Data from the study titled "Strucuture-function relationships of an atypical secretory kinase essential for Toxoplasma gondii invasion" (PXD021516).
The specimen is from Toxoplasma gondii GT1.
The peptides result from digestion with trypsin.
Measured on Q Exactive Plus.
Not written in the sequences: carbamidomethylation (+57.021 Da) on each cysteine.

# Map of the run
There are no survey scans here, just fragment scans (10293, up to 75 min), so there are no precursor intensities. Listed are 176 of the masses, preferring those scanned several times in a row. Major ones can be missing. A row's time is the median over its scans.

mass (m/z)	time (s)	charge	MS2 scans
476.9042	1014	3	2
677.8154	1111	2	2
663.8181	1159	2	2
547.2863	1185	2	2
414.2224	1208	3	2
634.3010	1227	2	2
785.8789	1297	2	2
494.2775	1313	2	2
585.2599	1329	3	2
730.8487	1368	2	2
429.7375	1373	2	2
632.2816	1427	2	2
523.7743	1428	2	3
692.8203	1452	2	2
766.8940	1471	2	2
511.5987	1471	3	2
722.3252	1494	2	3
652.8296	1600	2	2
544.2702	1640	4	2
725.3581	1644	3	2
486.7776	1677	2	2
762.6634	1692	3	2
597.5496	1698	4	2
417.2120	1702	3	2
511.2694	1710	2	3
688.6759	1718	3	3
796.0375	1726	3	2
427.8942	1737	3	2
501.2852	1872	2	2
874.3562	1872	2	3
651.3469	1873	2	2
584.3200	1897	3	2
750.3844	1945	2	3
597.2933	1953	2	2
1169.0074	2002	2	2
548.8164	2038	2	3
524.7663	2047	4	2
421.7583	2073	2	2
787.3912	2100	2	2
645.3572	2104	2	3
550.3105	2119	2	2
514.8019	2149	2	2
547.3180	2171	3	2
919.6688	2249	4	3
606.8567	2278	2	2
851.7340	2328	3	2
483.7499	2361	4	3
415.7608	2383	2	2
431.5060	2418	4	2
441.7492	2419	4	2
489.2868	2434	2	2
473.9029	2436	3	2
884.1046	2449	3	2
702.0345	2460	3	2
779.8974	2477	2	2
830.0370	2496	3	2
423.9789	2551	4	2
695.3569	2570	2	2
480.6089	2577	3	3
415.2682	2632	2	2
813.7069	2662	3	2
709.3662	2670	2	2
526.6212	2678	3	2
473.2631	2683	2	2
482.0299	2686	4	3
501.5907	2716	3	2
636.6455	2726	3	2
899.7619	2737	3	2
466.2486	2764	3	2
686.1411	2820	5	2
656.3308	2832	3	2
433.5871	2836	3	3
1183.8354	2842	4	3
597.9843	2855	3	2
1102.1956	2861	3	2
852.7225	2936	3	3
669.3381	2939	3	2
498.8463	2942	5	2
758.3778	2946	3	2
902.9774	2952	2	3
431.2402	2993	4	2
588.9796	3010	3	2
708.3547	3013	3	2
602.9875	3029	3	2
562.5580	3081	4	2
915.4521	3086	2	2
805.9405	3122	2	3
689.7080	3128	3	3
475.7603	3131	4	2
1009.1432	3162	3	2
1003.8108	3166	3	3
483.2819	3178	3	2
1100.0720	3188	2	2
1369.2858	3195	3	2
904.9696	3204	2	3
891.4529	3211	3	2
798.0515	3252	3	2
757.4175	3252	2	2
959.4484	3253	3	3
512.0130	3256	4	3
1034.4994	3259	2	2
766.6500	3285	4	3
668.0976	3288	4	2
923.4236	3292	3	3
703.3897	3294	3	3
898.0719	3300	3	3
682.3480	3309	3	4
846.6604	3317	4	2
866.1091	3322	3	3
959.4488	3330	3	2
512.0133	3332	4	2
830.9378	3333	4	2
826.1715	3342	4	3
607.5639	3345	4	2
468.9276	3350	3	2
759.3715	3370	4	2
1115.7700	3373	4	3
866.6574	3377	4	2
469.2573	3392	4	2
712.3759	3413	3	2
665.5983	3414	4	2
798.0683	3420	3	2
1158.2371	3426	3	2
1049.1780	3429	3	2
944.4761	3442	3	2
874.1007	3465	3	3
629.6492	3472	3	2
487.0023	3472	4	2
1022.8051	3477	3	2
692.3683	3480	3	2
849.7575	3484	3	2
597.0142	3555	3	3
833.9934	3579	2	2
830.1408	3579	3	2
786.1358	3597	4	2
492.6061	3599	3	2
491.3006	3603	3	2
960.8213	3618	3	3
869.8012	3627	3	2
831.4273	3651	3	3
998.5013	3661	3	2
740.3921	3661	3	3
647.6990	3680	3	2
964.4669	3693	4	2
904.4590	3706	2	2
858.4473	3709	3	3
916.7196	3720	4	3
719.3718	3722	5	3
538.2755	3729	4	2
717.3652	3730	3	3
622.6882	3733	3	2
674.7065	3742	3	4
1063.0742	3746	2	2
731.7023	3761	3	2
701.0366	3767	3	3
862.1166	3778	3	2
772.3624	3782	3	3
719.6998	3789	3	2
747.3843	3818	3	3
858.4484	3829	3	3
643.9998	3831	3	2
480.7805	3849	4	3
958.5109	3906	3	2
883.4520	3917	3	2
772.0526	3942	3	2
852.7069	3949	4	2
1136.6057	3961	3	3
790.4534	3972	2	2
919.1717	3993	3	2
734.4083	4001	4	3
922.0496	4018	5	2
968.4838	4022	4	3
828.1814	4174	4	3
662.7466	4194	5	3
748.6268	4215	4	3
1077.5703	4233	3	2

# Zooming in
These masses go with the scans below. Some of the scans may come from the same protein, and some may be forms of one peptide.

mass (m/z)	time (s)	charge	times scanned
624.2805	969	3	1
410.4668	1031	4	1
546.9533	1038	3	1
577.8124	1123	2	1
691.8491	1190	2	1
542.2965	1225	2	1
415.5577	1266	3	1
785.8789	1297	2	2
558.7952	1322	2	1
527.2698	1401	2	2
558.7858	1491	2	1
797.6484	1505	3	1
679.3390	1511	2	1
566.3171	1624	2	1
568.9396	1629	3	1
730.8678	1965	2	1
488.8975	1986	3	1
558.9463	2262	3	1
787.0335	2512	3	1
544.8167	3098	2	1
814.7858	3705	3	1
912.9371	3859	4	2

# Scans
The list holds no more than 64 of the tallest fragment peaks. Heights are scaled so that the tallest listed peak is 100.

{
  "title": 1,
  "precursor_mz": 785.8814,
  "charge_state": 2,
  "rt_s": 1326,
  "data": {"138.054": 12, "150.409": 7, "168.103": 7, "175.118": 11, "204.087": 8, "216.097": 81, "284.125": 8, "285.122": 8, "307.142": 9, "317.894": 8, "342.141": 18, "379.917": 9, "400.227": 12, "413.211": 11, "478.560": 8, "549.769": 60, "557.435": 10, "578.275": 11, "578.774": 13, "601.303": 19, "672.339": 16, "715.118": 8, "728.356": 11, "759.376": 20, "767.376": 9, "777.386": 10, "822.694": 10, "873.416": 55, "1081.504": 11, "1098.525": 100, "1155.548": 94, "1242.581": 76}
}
Fragment matches: 175.118: y1, 216.097: b3, 400.227: y3, 549.769: y12^2, 578.275: y13^2, 578.774: y13^2 M+1, 601.303: y6, 672.339: y7, 759.376: y8, 873.416: y9, 1081.504: y12-17, 1098.525: y12, 1155.548: y13, 1242.581: y14
Assignment: SGALSGPGANSASGGPQR
Match confidence: 0.99
Source protein: Zinc finger (CCCH type) motif-containing protein (TGGT1_309200, S7USU6)

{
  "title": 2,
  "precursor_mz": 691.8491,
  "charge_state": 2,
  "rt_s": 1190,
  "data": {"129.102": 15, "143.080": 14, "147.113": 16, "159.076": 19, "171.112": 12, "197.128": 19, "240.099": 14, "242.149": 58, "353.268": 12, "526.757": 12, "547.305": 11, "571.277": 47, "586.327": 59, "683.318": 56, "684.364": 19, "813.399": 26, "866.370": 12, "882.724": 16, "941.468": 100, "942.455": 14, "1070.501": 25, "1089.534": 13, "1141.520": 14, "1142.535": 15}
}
Fragment matches: 129.102: y1-18, 143.080: b2, 147.113: y1, 159.076: internal AS, 171.112: internal AV, 242.149: b3, 526.757: y9-18^2, 547.305: y5, 571.277: y10^2, 684.364: y6, 813.399: y7, 941.468: y8, 1070.501: y9, 1089.534: b11-18, 1141.520: y10
Assignment: AAVAEQEHASLEK
Match confidence: 0.99
Source protein: N-acetylgalactosaminide beta-1,3-galactosyltransferase (TGGT1_239752, S7URT9)

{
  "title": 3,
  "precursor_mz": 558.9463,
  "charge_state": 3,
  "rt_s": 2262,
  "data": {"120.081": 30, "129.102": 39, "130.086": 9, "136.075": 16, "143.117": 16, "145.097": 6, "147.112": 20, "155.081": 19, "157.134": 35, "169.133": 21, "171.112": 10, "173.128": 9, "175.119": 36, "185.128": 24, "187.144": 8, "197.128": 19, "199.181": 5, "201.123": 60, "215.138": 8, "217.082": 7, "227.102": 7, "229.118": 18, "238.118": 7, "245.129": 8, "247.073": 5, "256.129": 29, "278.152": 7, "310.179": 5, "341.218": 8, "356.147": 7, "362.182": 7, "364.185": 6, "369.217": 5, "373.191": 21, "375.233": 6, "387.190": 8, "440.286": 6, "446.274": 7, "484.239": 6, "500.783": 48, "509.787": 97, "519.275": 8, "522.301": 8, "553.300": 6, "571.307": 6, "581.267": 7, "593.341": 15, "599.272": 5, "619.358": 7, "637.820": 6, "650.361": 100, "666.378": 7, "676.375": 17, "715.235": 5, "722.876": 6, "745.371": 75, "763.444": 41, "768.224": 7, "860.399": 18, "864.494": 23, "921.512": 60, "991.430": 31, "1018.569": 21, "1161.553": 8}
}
Fragment matches: 129.102: y1-18, 130.086: y1-17, 147.112: y1, 157.134: a2, 185.128: b2, 356.147: internal PEE, 364.185: y6-18^2, 373.191: y6^2, 484.239: internal PEEK, 519.275: y4, 553.300: b6-18, 571.307: b6, 581.267: y10^2, 637.820: y11^2, 666.378: b7-18, 745.371: y6, 860.399: y7, 991.430: y8, 1161.553: y10
Assignment: LATDLGIMDPEEKDK
Match confidence: 0.99
Source protein: Putative peroxiredoxin 6 (TGGT1_309210, S7W128)

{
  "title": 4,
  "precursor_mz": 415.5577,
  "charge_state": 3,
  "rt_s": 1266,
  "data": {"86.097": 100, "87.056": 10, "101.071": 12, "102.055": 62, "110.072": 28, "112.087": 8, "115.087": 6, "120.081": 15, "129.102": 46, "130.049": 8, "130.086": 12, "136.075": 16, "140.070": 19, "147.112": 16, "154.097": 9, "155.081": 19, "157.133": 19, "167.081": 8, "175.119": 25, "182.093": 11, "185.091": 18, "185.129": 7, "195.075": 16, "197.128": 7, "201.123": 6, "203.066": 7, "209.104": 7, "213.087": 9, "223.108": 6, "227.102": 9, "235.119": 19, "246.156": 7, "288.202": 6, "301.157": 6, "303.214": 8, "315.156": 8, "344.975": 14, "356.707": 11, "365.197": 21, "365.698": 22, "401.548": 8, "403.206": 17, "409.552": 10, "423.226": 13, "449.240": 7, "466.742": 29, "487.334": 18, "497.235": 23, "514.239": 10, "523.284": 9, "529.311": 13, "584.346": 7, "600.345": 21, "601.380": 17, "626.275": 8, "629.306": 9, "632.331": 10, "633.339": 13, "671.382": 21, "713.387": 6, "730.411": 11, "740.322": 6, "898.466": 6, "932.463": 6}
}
Fragment matches: 86.097: imm(L/I), 87.056: imm(N), 101.071: a1, 102.055: imm(E), 112.087: imm(R-17), 129.102: y1-18, 130.086: y1-17, 147.112: y1, 182.093: b2-18, 303.214: y2, 356.707: y6-18^2, 409.552: parent-18^3, 423.226: y7^2, 466.742: y8^2, 487.334: y4, 497.235: b5-18, 523.284: y9^2, 584.346: y5-17, 601.380: y5, 626.275: b6-18, 713.387: y6-17, 730.411: y6, 740.322: b7-18
Assignment: QALSDENAIRK
Match confidence: 0.99
Source protein: N-acetylgalactosaminide beta-1,3-galactosyltransferase (TGGT1_239752, S7URT9)

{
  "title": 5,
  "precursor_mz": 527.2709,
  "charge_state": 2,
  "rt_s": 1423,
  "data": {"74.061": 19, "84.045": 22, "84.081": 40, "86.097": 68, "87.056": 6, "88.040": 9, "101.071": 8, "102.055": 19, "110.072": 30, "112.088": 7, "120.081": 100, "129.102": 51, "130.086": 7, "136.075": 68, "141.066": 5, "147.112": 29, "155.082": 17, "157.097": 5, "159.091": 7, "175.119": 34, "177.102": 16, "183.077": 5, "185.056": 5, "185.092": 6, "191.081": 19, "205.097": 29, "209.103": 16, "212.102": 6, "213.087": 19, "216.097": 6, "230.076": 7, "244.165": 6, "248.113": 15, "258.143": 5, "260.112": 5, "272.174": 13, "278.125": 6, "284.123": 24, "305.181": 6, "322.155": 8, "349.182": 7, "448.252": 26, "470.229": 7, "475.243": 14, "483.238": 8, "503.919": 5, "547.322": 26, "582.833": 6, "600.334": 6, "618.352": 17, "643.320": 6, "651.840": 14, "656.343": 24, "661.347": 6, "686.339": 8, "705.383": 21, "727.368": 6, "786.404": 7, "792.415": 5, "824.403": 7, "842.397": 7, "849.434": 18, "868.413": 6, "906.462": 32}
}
Fragment matches: 112.088: imm(R-17), 120.081: imm(F), 175.119: y1, 177.102: a2, 205.097: b2, 258.143: internal SAV, 349.182: y3, 448.252: y4, 547.322: y5, 618.352: y6, 705.383: y7, 792.415: y8, 849.434: y9, 906.462: y10
Assignment: FGGSSAVVSSR
Match confidence: 0.99
Source protein: protein-serine/threonine phosphatase (TGGT1_269700, S7WKQ0)

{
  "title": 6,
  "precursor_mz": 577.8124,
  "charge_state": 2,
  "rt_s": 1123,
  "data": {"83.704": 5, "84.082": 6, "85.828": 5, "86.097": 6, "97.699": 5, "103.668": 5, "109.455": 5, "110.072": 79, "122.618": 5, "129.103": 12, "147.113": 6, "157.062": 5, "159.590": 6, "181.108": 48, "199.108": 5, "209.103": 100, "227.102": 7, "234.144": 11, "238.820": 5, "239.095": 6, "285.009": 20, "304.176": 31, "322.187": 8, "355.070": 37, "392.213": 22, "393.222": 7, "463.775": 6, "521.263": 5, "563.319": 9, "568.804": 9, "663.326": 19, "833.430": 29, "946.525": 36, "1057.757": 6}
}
Fragment matches: 84.082: imm(K-17), 86.097: imm(L/I), 110.072: imm(H), 129.103: y1-18, 147.113: y1, 181.108: a2, 209.103: b2, 234.144: y2, 304.176: b3-18, 322.187: b3, 392.213: y4, 393.222: b4, 521.263: y5, 563.319: b6, 568.804: parent-18^2, 663.326: y7, 833.430: y9, 946.525: y10
Assignment: HAIAVAAESASK
Match confidence: 0.99
Source protein: Poly(ADP-ribose) polymerase and DNA-Ligase Zn-finger region domain-containing protein (TGGT1_293510, S7UHM3)

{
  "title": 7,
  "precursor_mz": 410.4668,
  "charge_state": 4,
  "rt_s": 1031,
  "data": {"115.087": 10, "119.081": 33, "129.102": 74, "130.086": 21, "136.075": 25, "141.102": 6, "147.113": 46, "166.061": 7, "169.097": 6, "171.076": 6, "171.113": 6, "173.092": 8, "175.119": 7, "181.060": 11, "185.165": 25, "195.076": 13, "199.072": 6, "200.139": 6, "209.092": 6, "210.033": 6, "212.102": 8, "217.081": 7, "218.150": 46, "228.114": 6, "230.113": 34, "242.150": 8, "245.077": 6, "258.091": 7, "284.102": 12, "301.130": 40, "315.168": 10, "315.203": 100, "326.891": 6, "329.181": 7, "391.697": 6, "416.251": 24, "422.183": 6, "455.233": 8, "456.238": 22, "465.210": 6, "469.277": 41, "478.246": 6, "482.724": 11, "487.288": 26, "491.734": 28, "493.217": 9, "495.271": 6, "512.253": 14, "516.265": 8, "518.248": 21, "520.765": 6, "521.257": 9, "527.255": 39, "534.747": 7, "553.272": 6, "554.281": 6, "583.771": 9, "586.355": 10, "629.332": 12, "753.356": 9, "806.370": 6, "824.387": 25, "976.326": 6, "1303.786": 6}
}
Fragment matches: 129.102: y1-18, 130.086: y1-17, 141.102: internal PA-28, 147.113: y1, 169.097: internal PA, 171.113: internal AV, 173.092: internal AT, 200.139: y2-18, 212.102: b2-18, 218.150: y2, 230.113: b2, 242.150: internal AAV, 315.203: y3, 391.697: b7^2, 416.251: y4, 469.277: y5-18, 482.724: b9-18^2, 487.288: y5, 491.734: b9^2, 518.248: b10-18^2, 527.255: b10^2, 586.355: y6
Assignment: TQGKHETEAAVATPAK
Match confidence: 0.99
Source protein: N-acetylgalactosaminide beta-1,3-galactosyltransferase (TGGT1_239752, S7URT9)

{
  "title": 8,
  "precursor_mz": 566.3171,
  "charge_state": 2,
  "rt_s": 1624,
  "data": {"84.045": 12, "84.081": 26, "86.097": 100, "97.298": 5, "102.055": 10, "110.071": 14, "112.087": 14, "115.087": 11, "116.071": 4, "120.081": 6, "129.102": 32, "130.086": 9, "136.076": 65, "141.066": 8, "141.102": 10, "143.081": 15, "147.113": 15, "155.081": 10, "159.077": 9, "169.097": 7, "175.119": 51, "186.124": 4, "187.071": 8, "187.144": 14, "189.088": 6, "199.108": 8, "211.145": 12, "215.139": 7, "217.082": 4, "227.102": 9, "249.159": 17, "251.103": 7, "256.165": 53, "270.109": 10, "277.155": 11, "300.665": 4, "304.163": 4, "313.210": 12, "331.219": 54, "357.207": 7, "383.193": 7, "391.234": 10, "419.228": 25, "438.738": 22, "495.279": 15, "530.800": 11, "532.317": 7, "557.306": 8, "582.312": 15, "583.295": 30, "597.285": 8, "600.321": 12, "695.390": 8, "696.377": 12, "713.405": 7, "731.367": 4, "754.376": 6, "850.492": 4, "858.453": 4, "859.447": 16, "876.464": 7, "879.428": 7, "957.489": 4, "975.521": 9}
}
Fragment matches: 86.097: imm(L/I), 112.087: imm(R-17), 115.087: a2, 136.076: imm(Y), 143.081: b2, 155.081: internal GP, 175.119: y1, 249.159: internal IY-28, 256.165: b3, 270.109: internal GPD, 277.155: internal IY, 300.665: y5^2, 313.210: y2-18, 331.219: y2, 357.207: y6^2, 383.193: internal IGPD, 391.234: a4, 419.228: b4, 438.738: y7^2, 495.279: y8^2, 530.800: y9^2, 532.317: b5, 557.306: parent-18^2, 582.312: y5-18, 583.295: y5-17, 600.321: y5, 695.390: y6-18, 696.377: y6-17, 713.405: y6, 858.453: y7-18, 859.447: y7-17, 876.464: y7
Assignment: AAIYIGPDRR
Match confidence: 0.99
Source protein: Putative peroxiredoxin 6 (TGGT1_309210, S7W128)

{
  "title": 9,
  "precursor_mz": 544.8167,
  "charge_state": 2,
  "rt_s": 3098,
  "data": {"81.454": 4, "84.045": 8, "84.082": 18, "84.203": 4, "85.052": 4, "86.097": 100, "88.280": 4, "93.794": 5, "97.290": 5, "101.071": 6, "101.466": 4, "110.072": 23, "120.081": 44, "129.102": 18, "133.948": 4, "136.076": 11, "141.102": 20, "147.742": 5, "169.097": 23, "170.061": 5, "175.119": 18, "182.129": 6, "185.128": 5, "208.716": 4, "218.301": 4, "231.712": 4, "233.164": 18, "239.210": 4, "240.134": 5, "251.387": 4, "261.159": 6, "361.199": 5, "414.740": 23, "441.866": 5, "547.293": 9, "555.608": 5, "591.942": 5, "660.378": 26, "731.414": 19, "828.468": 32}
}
Fragment matches: 86.097: imm(L/I), 120.081: imm(F), 141.102: internal PA-28, 169.097: internal PA, 175.119: y1, 185.128: internal AL, 233.164: a2, 261.159: b2, 361.199: y2, 414.740: y7^2, 547.293: y4, 660.378: y5, 731.414: y6, 828.468: y7
Assignment: LFPALSVWR
Match confidence: 0.99
Source protein: Bromodomain-containing protein (TGGT1_263580, A0A125YZ61)

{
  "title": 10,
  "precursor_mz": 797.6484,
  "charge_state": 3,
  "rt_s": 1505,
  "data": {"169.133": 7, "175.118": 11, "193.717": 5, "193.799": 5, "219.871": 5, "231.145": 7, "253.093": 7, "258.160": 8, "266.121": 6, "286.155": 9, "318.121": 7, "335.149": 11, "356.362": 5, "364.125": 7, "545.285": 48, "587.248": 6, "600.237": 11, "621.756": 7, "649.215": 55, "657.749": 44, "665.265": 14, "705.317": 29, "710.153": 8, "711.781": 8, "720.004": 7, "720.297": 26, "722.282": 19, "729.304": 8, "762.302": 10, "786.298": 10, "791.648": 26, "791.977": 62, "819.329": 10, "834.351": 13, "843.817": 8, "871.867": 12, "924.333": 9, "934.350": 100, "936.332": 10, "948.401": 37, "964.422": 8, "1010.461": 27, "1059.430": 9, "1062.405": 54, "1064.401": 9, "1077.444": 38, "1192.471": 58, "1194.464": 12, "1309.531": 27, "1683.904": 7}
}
Fragment matches: 175.118: y1, 253.093: internal HD, 318.121: y2-17, 335.149: y2, 545.285: y4, 600.237: b10^2, 649.215: b5, 657.749: b11^2, 665.265: y10^2, 705.317: y5, 720.297: y11-18^2, 722.282: b12^2, 729.304: y11^2, 762.302: b6, 791.648: parent-18^3, 791.977: parent-17^3, 819.329: b7, 834.351: y6, 843.817: b14^2, 871.867: y14^2, 934.350: b8, 948.401: y7, 1059.430: y8-18, 1062.405: b9, 1077.444: y8, 1192.471: y9
Assignment: RCGCDLGDQHDENECPICR
Match confidence: 0.99
Source protein: GAP45 protein (GAP45, A0A125YXT6)

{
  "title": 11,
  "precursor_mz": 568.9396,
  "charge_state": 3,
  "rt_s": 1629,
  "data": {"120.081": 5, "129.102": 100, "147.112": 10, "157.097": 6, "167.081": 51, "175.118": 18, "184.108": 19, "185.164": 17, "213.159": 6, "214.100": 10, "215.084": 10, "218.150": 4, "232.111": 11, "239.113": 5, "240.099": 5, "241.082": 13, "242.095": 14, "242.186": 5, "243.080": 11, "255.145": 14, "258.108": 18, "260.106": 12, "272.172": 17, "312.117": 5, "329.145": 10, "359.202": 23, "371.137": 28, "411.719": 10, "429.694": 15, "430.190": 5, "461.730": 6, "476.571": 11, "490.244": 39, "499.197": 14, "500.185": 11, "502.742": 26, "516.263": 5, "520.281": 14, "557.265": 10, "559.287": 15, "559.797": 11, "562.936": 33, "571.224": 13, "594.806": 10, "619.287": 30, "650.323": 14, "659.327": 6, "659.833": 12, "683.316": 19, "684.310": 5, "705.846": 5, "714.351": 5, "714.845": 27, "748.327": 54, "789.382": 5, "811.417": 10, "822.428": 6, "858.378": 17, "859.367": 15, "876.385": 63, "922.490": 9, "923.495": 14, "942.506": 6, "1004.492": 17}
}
Fragment matches: 175.118: y1, 232.111: a2, 240.099: internal QE-18, 242.095: b2-18, 242.186: internal LK, 243.080: b2-17, 255.145: y2-17, 258.108: internal QE, 260.106: b2, 272.172: y2, 329.145: internal QEA, 359.202: y3, 371.137: b3-17, 429.694: y7-18^2, 490.244: y4, 499.197: b4-18, 500.185: b4-17, 502.742: y8^2, 559.287: y9^2, 562.936: parent-18^3, 571.224: b5-17, 594.806: y10^2, 619.287: y5, 650.323: y11-18^2, 659.327: y11^2, 683.316: b6-18, 714.351: y12-18^2, 714.845: y12-17^2, 748.327: y6, 811.417: b7-18, 858.378: y7-18, 859.367: y7-17, 876.385: y7, 1004.492: y8
Assignment: QMQEALKQEEMSPR
Match confidence: 0.99
Source protein: GAP45 protein (GAP45, A0A125YXT6)

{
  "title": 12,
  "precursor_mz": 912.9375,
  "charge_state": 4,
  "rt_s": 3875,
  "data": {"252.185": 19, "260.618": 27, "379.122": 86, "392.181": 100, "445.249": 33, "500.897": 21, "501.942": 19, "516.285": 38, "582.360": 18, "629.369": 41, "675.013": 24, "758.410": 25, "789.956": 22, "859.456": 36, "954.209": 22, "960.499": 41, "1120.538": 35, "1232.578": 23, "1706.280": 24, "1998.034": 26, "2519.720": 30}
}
Fragment matches: 392.181: b3, 445.249: y4, 516.285: y5, 629.369: y6, 758.410: y7, 859.456: y8, 960.499: y9, 1120.538: y10
Assignment: LYDFLGDSWGLLMSHPHDFTPVCTTELAQAAR
Match confidence: 0.90
Source protein: Putative peroxiredoxin 6 (TGGT1_309210, S7W128)

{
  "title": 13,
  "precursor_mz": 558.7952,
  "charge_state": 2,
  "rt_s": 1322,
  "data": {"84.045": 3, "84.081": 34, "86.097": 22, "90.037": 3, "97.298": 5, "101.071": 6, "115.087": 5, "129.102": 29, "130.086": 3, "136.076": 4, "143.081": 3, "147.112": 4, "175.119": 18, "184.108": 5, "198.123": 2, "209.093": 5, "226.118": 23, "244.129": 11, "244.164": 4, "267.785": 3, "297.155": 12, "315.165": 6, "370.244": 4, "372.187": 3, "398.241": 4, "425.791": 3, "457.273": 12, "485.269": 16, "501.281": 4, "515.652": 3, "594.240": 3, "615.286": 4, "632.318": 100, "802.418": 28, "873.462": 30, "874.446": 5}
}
Fragment matches: 84.081: imm(K-17), 86.097: imm(L/I), 175.119: y1, 226.118: b2-18, 244.129: b2, 297.155: b3-18, 315.165: b3, 370.244: internal KAGI, 372.187: b4, 457.273: a5, 485.269: b5, 501.281: y9^2, 615.286: y5-17, 632.318: y5, 802.418: y7, 873.462: y8
Assignment: DKAGIPVTCR
Match confidence: 0.99
Source protein: Putative peroxiredoxin 6 (TGGT1_309210, S7W128)

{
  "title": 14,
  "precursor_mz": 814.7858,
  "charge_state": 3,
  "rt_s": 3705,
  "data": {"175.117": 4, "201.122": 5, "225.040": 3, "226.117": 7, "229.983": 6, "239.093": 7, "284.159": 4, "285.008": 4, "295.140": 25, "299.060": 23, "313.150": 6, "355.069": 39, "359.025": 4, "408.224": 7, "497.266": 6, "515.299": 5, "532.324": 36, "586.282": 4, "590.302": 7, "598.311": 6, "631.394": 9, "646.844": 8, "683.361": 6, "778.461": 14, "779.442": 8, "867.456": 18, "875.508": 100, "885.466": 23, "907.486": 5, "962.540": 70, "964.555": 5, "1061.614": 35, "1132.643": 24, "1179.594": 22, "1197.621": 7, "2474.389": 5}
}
Fragment matches: 175.117: y1, 201.122: internal SL, 226.117: b3-18, 284.159: internal SPV, 313.150: internal GASP, 515.299: y4-17, 532.324: y4, 598.311: b7, 631.394: y5, 778.461: y6, 779.442: y15^2, 867.456: b10-18, 875.508: y7, 885.466: b10, 962.540: y8, 1061.614: y9, 1132.643: y10, 1179.594: b14-18, 1197.621: b14
Assignment: VSGASPVSSLPGASLAVSPFVPLFR
Match confidence: 0.90
Source protein: Bromodomain-containing protein (TGGT1_263580, A0A125YZ61)

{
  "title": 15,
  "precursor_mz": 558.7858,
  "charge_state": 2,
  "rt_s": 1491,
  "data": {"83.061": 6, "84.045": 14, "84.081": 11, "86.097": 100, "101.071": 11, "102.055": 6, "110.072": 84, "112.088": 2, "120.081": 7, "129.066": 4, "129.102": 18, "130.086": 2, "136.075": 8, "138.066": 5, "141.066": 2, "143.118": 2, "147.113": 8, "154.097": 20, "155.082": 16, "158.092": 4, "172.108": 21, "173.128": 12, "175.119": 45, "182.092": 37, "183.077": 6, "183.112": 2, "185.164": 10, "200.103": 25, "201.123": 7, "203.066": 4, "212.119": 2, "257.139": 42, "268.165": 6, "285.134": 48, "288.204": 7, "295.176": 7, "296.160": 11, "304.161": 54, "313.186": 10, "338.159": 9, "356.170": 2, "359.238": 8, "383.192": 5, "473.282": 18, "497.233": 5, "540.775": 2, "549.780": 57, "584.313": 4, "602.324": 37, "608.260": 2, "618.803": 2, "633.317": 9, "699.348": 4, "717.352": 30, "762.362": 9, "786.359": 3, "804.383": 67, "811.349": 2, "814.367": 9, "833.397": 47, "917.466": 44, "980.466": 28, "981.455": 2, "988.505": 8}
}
Against scan 4, this peptide measures about 128.09 Da lighter. Moved by the same mass: that scan's y2 to 175.119 (y1 here), y4 to 359.238 (y3 here), y5 to 473.282 (y4 here), y6 to 602.324 (y5 here).
Fragment matches: 84.045: imm(E-18), 86.097: imm(L/I), 101.071: a1, 102.055: imm(E), 112.088: imm(R-17), 158.092: y1-17, 172.108: a2, 173.128: internal LS-28, 175.119: y1, 182.092: b2-18, 183.077: b2-17, 183.112: internal LS-18, 200.103: b2, 201.123: internal LS, 203.066: internal SD, 288.204: y2, 295.176: b3-18, 296.160: b3-17, 313.186: b3, 359.238: y3, 383.192: b4-17, 473.282: y4, 497.233: b5-18, 549.780: parent-18^2, 584.313: y5-18, 602.324: y5, 717.352: y6, 804.383: y7, 811.349: b8-18, 917.466: y8, 988.505: y9
Assignment: QALSDENAIR
Match confidence: 0.99
Source protein: N-acetylgalactosaminide beta-1,3-galactosyltransferase (TGGT1_239752, S7URT9)
Probable second peptide in the scan: HFAETLDER (2+), giving 285.134: b2, 304.161: y2, 356.170: b3, 633.317: y5, 699.348: b6, 762.362: y6, 814.367: b7, 833.397: y7, 980.466: y8

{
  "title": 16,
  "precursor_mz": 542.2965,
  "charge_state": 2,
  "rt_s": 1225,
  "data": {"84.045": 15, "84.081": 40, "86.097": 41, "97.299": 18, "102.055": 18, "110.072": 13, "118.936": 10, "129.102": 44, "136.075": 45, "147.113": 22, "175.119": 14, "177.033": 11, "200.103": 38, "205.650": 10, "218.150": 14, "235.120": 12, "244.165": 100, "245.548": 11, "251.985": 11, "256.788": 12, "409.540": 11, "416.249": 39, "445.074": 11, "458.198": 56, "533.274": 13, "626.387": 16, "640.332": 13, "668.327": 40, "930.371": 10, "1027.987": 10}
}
Fragment matches: 84.045: imm(E-18), 84.081: imm(K-17), 86.097: imm(L/I), 102.055: imm(E), 129.102: y1-18, 147.113: y1, 218.150: y2, 416.249: y4, 458.198: b4, 626.387: y6
Assignment: REGDPLPTAK
Match confidence: 0.90
Source protein: Bromodomain-containing protein (TGGT1_263580, A0A125YZ61)

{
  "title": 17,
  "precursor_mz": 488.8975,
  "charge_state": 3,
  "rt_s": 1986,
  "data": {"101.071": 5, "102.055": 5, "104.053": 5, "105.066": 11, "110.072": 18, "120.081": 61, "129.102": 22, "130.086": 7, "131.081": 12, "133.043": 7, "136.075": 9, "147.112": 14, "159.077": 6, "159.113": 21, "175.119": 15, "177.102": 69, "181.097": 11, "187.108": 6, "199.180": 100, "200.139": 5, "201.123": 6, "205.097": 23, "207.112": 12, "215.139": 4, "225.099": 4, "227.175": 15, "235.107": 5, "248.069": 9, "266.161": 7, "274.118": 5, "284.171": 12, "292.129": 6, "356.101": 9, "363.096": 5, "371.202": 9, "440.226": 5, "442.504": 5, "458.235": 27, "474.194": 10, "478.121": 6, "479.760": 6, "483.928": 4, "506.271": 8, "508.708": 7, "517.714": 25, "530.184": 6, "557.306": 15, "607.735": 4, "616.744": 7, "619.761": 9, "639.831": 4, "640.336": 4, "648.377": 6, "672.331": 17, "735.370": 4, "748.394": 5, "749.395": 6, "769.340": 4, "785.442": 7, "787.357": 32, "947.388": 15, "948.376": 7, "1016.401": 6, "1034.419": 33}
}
Fragment matches: 110.072: imm(H), 120.081: imm(F), 129.102: y1-18, 130.086: y1-17, 133.043: imm(C(cam)), 147.112: y1, 159.113: internal VS-28, 177.102: y3-18^2, 187.108: internal VS, 199.180: a2, 205.097: internal GF, 207.112: internal FS-28, 225.099: internal SH, 227.175: b2, 235.107: internal FS, 248.069: internal SC, 266.161: y2-18, 274.118: internal GFS-18, 284.171: y2, 292.129: internal GFS, 363.096: internal SCD, 371.202: y3, 440.226: y4-18, 458.235: y4, 474.194: y8^2, 478.121: internal SCDD, 508.708: y9-18^2, 517.714: y9^2, 557.306: y5, 619.761: y11^2, 672.331: y6, 769.340: y7-18, 787.357: y7, 947.388: y8, 1016.401: y9-18, 1034.419: y9
Assignment: LIGFSCDDVSSHK
Match confidence: 0.99
Source protein: Putative peroxiredoxin 6 (TGGT1_309210, S7W128)

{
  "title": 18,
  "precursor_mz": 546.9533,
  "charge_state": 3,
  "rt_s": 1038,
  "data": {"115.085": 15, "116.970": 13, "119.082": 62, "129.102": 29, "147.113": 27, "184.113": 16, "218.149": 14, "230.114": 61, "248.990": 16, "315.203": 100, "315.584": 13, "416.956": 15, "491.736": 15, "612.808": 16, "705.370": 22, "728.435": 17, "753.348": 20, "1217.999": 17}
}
Same neutral mass as scan 7, at another charge and at about the same time. Recurring here: scan 7's b2, b9^2, y1, y2 and y3.
Fragment matches: 129.102: y1-18, 147.113: y1, 218.149: y2, 230.114: b2, 315.203: y3, 491.736: b9^2, 612.808: y12^2, 705.370: y14^2, 728.435: y8
Assignment: TQGKHETEAAVATPAK
Match confidence: 0.90
Source protein: N-acetylgalactosaminide beta-1,3-galactosyltransferase (TGGT1_239752, S7URT9)

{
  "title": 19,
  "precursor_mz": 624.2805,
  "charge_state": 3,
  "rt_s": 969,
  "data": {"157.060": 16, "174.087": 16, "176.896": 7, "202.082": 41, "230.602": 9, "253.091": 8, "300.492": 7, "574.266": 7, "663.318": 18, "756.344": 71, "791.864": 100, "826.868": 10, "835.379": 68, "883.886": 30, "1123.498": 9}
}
Fragment matches: 174.087: a2, 202.082: b2, 663.318: y13^2, 756.344: y15^2, 791.864: y16^2, 826.868: y17-17^2, 835.379: y17^2
Assignment: NSSAGEENERGPGAGPGER
Match confidence: 0.60
Source protein: Bromodomain-containing protein (TGGT1_263580, A0A125YZ61), if the peptide is right

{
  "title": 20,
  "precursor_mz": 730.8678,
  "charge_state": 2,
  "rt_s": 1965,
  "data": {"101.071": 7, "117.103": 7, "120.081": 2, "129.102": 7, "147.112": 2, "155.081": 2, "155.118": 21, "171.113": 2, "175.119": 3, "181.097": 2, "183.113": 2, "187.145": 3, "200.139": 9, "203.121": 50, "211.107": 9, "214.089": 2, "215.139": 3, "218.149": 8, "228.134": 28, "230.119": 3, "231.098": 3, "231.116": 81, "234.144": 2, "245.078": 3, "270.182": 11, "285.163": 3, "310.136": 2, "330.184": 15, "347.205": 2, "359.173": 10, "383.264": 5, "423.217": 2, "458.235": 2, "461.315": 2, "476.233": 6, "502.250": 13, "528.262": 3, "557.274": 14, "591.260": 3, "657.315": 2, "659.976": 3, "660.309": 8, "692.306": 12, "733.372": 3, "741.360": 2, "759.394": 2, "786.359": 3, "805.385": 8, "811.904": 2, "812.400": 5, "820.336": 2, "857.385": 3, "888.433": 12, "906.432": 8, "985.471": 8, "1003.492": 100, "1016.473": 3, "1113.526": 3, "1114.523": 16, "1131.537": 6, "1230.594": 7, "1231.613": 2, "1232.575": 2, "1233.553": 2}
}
Fragment matches: 101.071: imm(Q), 129.102: y1-18, 147.112: y1, 187.145: internal TL-28, 200.139: y2-18, 203.121: a2, 215.139: internal TL, 218.149: y2, 228.134: internal VQ, 231.116: b2, 245.078: internal DE, 330.184: b3, 359.173: internal MVQ, 458.235: b4, 476.233: y4, 502.250: y9^2, 528.262: internal PTLTD, 557.274: y10-18^2, 591.260: y5, 692.306: y6, 805.385: y7, 888.433: y8-18, 906.432: y8, 985.471: y9-18, 1003.492: y9, 1113.526: y10-18, 1114.523: b10, 1131.537: y10
Assignment: VMVQPTLTDEEAK
Match confidence: 0.99
Source protein: Putative peroxiredoxin 6 (TGGT1_309210, S7W128)

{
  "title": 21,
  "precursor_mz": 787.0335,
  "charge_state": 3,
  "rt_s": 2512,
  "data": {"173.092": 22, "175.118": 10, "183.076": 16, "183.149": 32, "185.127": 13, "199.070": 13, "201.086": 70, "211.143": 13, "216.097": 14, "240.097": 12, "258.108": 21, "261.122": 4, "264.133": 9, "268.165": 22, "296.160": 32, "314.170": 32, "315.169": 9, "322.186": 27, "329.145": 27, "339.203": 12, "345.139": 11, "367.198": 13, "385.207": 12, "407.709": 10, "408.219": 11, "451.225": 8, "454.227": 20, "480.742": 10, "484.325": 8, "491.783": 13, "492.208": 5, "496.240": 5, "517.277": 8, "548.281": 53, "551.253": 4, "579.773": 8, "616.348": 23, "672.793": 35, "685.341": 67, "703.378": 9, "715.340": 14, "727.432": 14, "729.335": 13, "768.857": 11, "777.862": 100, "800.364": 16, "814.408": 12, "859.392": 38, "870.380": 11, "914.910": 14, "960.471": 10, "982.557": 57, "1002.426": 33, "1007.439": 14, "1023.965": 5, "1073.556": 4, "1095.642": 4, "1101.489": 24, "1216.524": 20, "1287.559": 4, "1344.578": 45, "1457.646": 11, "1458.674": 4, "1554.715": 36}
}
Fragment matches: 173.092: a2, 175.118: y1, 183.076: b2-18, 183.149: internal PI-28, 185.127: internal AL, 201.086: b2, 211.143: internal PI, 240.097: internal EQ-18, 258.108: internal EQ, 261.122: internal YP, 268.165: internal PIG, 296.160: b3-18, 314.170: b3, 322.186: y2, 329.145: internal AEQ, 339.203: internal PIGA, 367.198: b4-18, 385.207: b4, 451.225: y3, 454.227: internal PIGAD, 492.208: internal AEQY, 496.240: b5-18, 548.281: y4, 551.253: y9^2, 672.793: y12^2, 685.341: y5, 729.335: y13^2, 768.857: y14-18^2, 777.862: y14^2, 800.364: y6, 859.392: y15^2, 914.910: y16-17^2, 1002.426: y8, 1101.489: y9, 1216.524: y10, 1287.559: y11, 1344.578: y12, 1554.715: y14
Assignment: EALAEQYPIGADVSDDHPEFR
Match confidence: 0.99
Source protein: N-acetylgalactosaminide beta-1,3-galactosyltransferase (TGGT1_239752, S7URT9)

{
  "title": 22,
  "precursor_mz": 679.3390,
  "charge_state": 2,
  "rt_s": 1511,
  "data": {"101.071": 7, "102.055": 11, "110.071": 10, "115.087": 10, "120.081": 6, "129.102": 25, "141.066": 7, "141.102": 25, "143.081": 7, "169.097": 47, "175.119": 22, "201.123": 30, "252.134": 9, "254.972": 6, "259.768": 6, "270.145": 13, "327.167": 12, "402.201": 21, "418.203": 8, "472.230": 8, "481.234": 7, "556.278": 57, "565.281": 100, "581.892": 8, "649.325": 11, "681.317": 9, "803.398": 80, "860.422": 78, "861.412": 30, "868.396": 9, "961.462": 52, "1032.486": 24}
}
Fragment matches: 141.102: internal PA-28, 169.097: internal PA, 175.119: y1, 201.123: a2, 252.134: internal PAT-18, 270.145: internal PAT, 327.167: internal PATG, 402.201: y9^2, 472.230: y11-18^2, 481.234: y11^2, 556.278: y13-18^2, 565.281: y13^2, 649.325: y7, 803.398: y9, 860.422: y10, 961.462: y11
Assignment: DLPATGPGGTTAGSR
Match confidence: 0.90
Source protein: Zinc finger (CCCH type) motif-containing protein (TGGT1_309200, S7USU6)

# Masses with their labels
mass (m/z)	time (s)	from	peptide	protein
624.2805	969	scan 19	NSSAGEENERGPGAGPGER (uncertain)	Bromodomain-containing protein (A0A125YZ61), if the peptide is right
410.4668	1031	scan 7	TQGKHETEAAVATPAK	N-acetylgalactosaminide beta-1,3-galactosyltransferase (S7URT9)
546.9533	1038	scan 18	TQGKHETEAAVATPAK	N-acetylgalactosaminide beta-1,3-galactosyltransferase (S7URT9)
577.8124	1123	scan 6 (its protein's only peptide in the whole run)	HAIAVAAESASK	Poly(ADP-ribose) polymerase and DNA-Ligase Zn-finger region domain-containing protein (S7UHM3) (rests on one peptide)
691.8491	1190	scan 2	AAVAEQEHASLEK	N-acetylgalactosaminide beta-1,3-galactosyltransferase (S7URT9)
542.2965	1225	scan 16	REGDPLPTAK	Bromodomain-containing protein (A0A125YZ61)
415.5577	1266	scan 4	QALSDENAIRK	N-acetylgalactosaminide beta-1,3-galactosyltransferase (S7URT9)
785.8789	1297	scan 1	SGALSGPGANSASGGPQR	Zinc finger (CCCH type) motif-containing protein (S7USU6)
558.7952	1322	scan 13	DKAGIPVTCR	Putative peroxiredoxin 6 (S7W128)
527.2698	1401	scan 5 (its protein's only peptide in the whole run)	FGGSSAVVSSR	protein-serine/threonine phosphatase (S7WKQ0) (rests on one peptide)
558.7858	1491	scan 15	QALSDENAIR	N-acetylgalactosaminide beta-1,3-galactosyltransferase (S7URT9)
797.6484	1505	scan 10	RCGCDLGDQHDENECPICR	GAP45
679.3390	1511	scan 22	DLPATGPGGTTAGSR	Zinc finger (CCCH type) motif-containing protein (S7USU6)
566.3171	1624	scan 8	AAIYIGPDRR	Putative peroxiredoxin 6 (S7W128)
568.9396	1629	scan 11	QMQEALKQEEMSPR	GAP45
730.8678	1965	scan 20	VMVQPTLTDEEAK	Putative peroxiredoxin 6 (S7W128)
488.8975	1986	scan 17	LIGFSCDDVSSHK	Putative peroxiredoxin 6 (S7W128)
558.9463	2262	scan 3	LATDLGIMDPEEKDK	Putative peroxiredoxin 6 (S7W128)
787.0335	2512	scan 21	EALAEQYPIGADVSDDHPEFR	N-acetylgalactosaminide beta-1,3-galactosyltransferase (S7URT9)
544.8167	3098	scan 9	LFPALSVWR	Bromodomain-containing protein (A0A125YZ61)
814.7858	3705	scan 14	VSGASPVSSLPGASLAVSPFVPLFR	Bromodomain-containing protein (A0A125YZ61)
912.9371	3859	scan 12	LYDFLGDSWGLLMSHPHDFTPVCTTELAQAAR	Putative peroxiredoxin 6 (S7W128)

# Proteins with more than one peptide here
- Scans 1 and 22: 2 peptides of Zinc finger (CCCH type) motif-containing protein (TGGT1_309200, S7USU6). These scans cover residues 156-173 and 774-788 of its 1050 residues.
- Scans 2, 4, 7, 15, 18 and 21: 5 peptides of N-acetylgalactosaminide beta-1,3-galactosyltransferase (TGGT1_239752, S7URT9). These scans cover residues 377-397, 464-476, 569-579 and 635-650 of its 905 residues.
- Scans 3, 8, 12, 13, 17 and 20: 6 peptides of Putative peroxiredoxin 6 (TGGT1_309210, S7W128). These scans cover residues 203-234, 246-258, 286-318 and 363-375 of its 402 residues.
- Scans 9, 14 and 16: 3 peptides of Bromodomain-containing protein (TGGT1_263580, A0A125YZ61). These scans cover residues 38-62, 393-401 and 657-666 of its 714 residues. Scan 19 may belong here too.
- Scans 10 and 11: 2 peptides of GAP45 protein (GAP45, A0A125YXT6). These scans cover residues 142-155 and 216-234 of its 245 residues.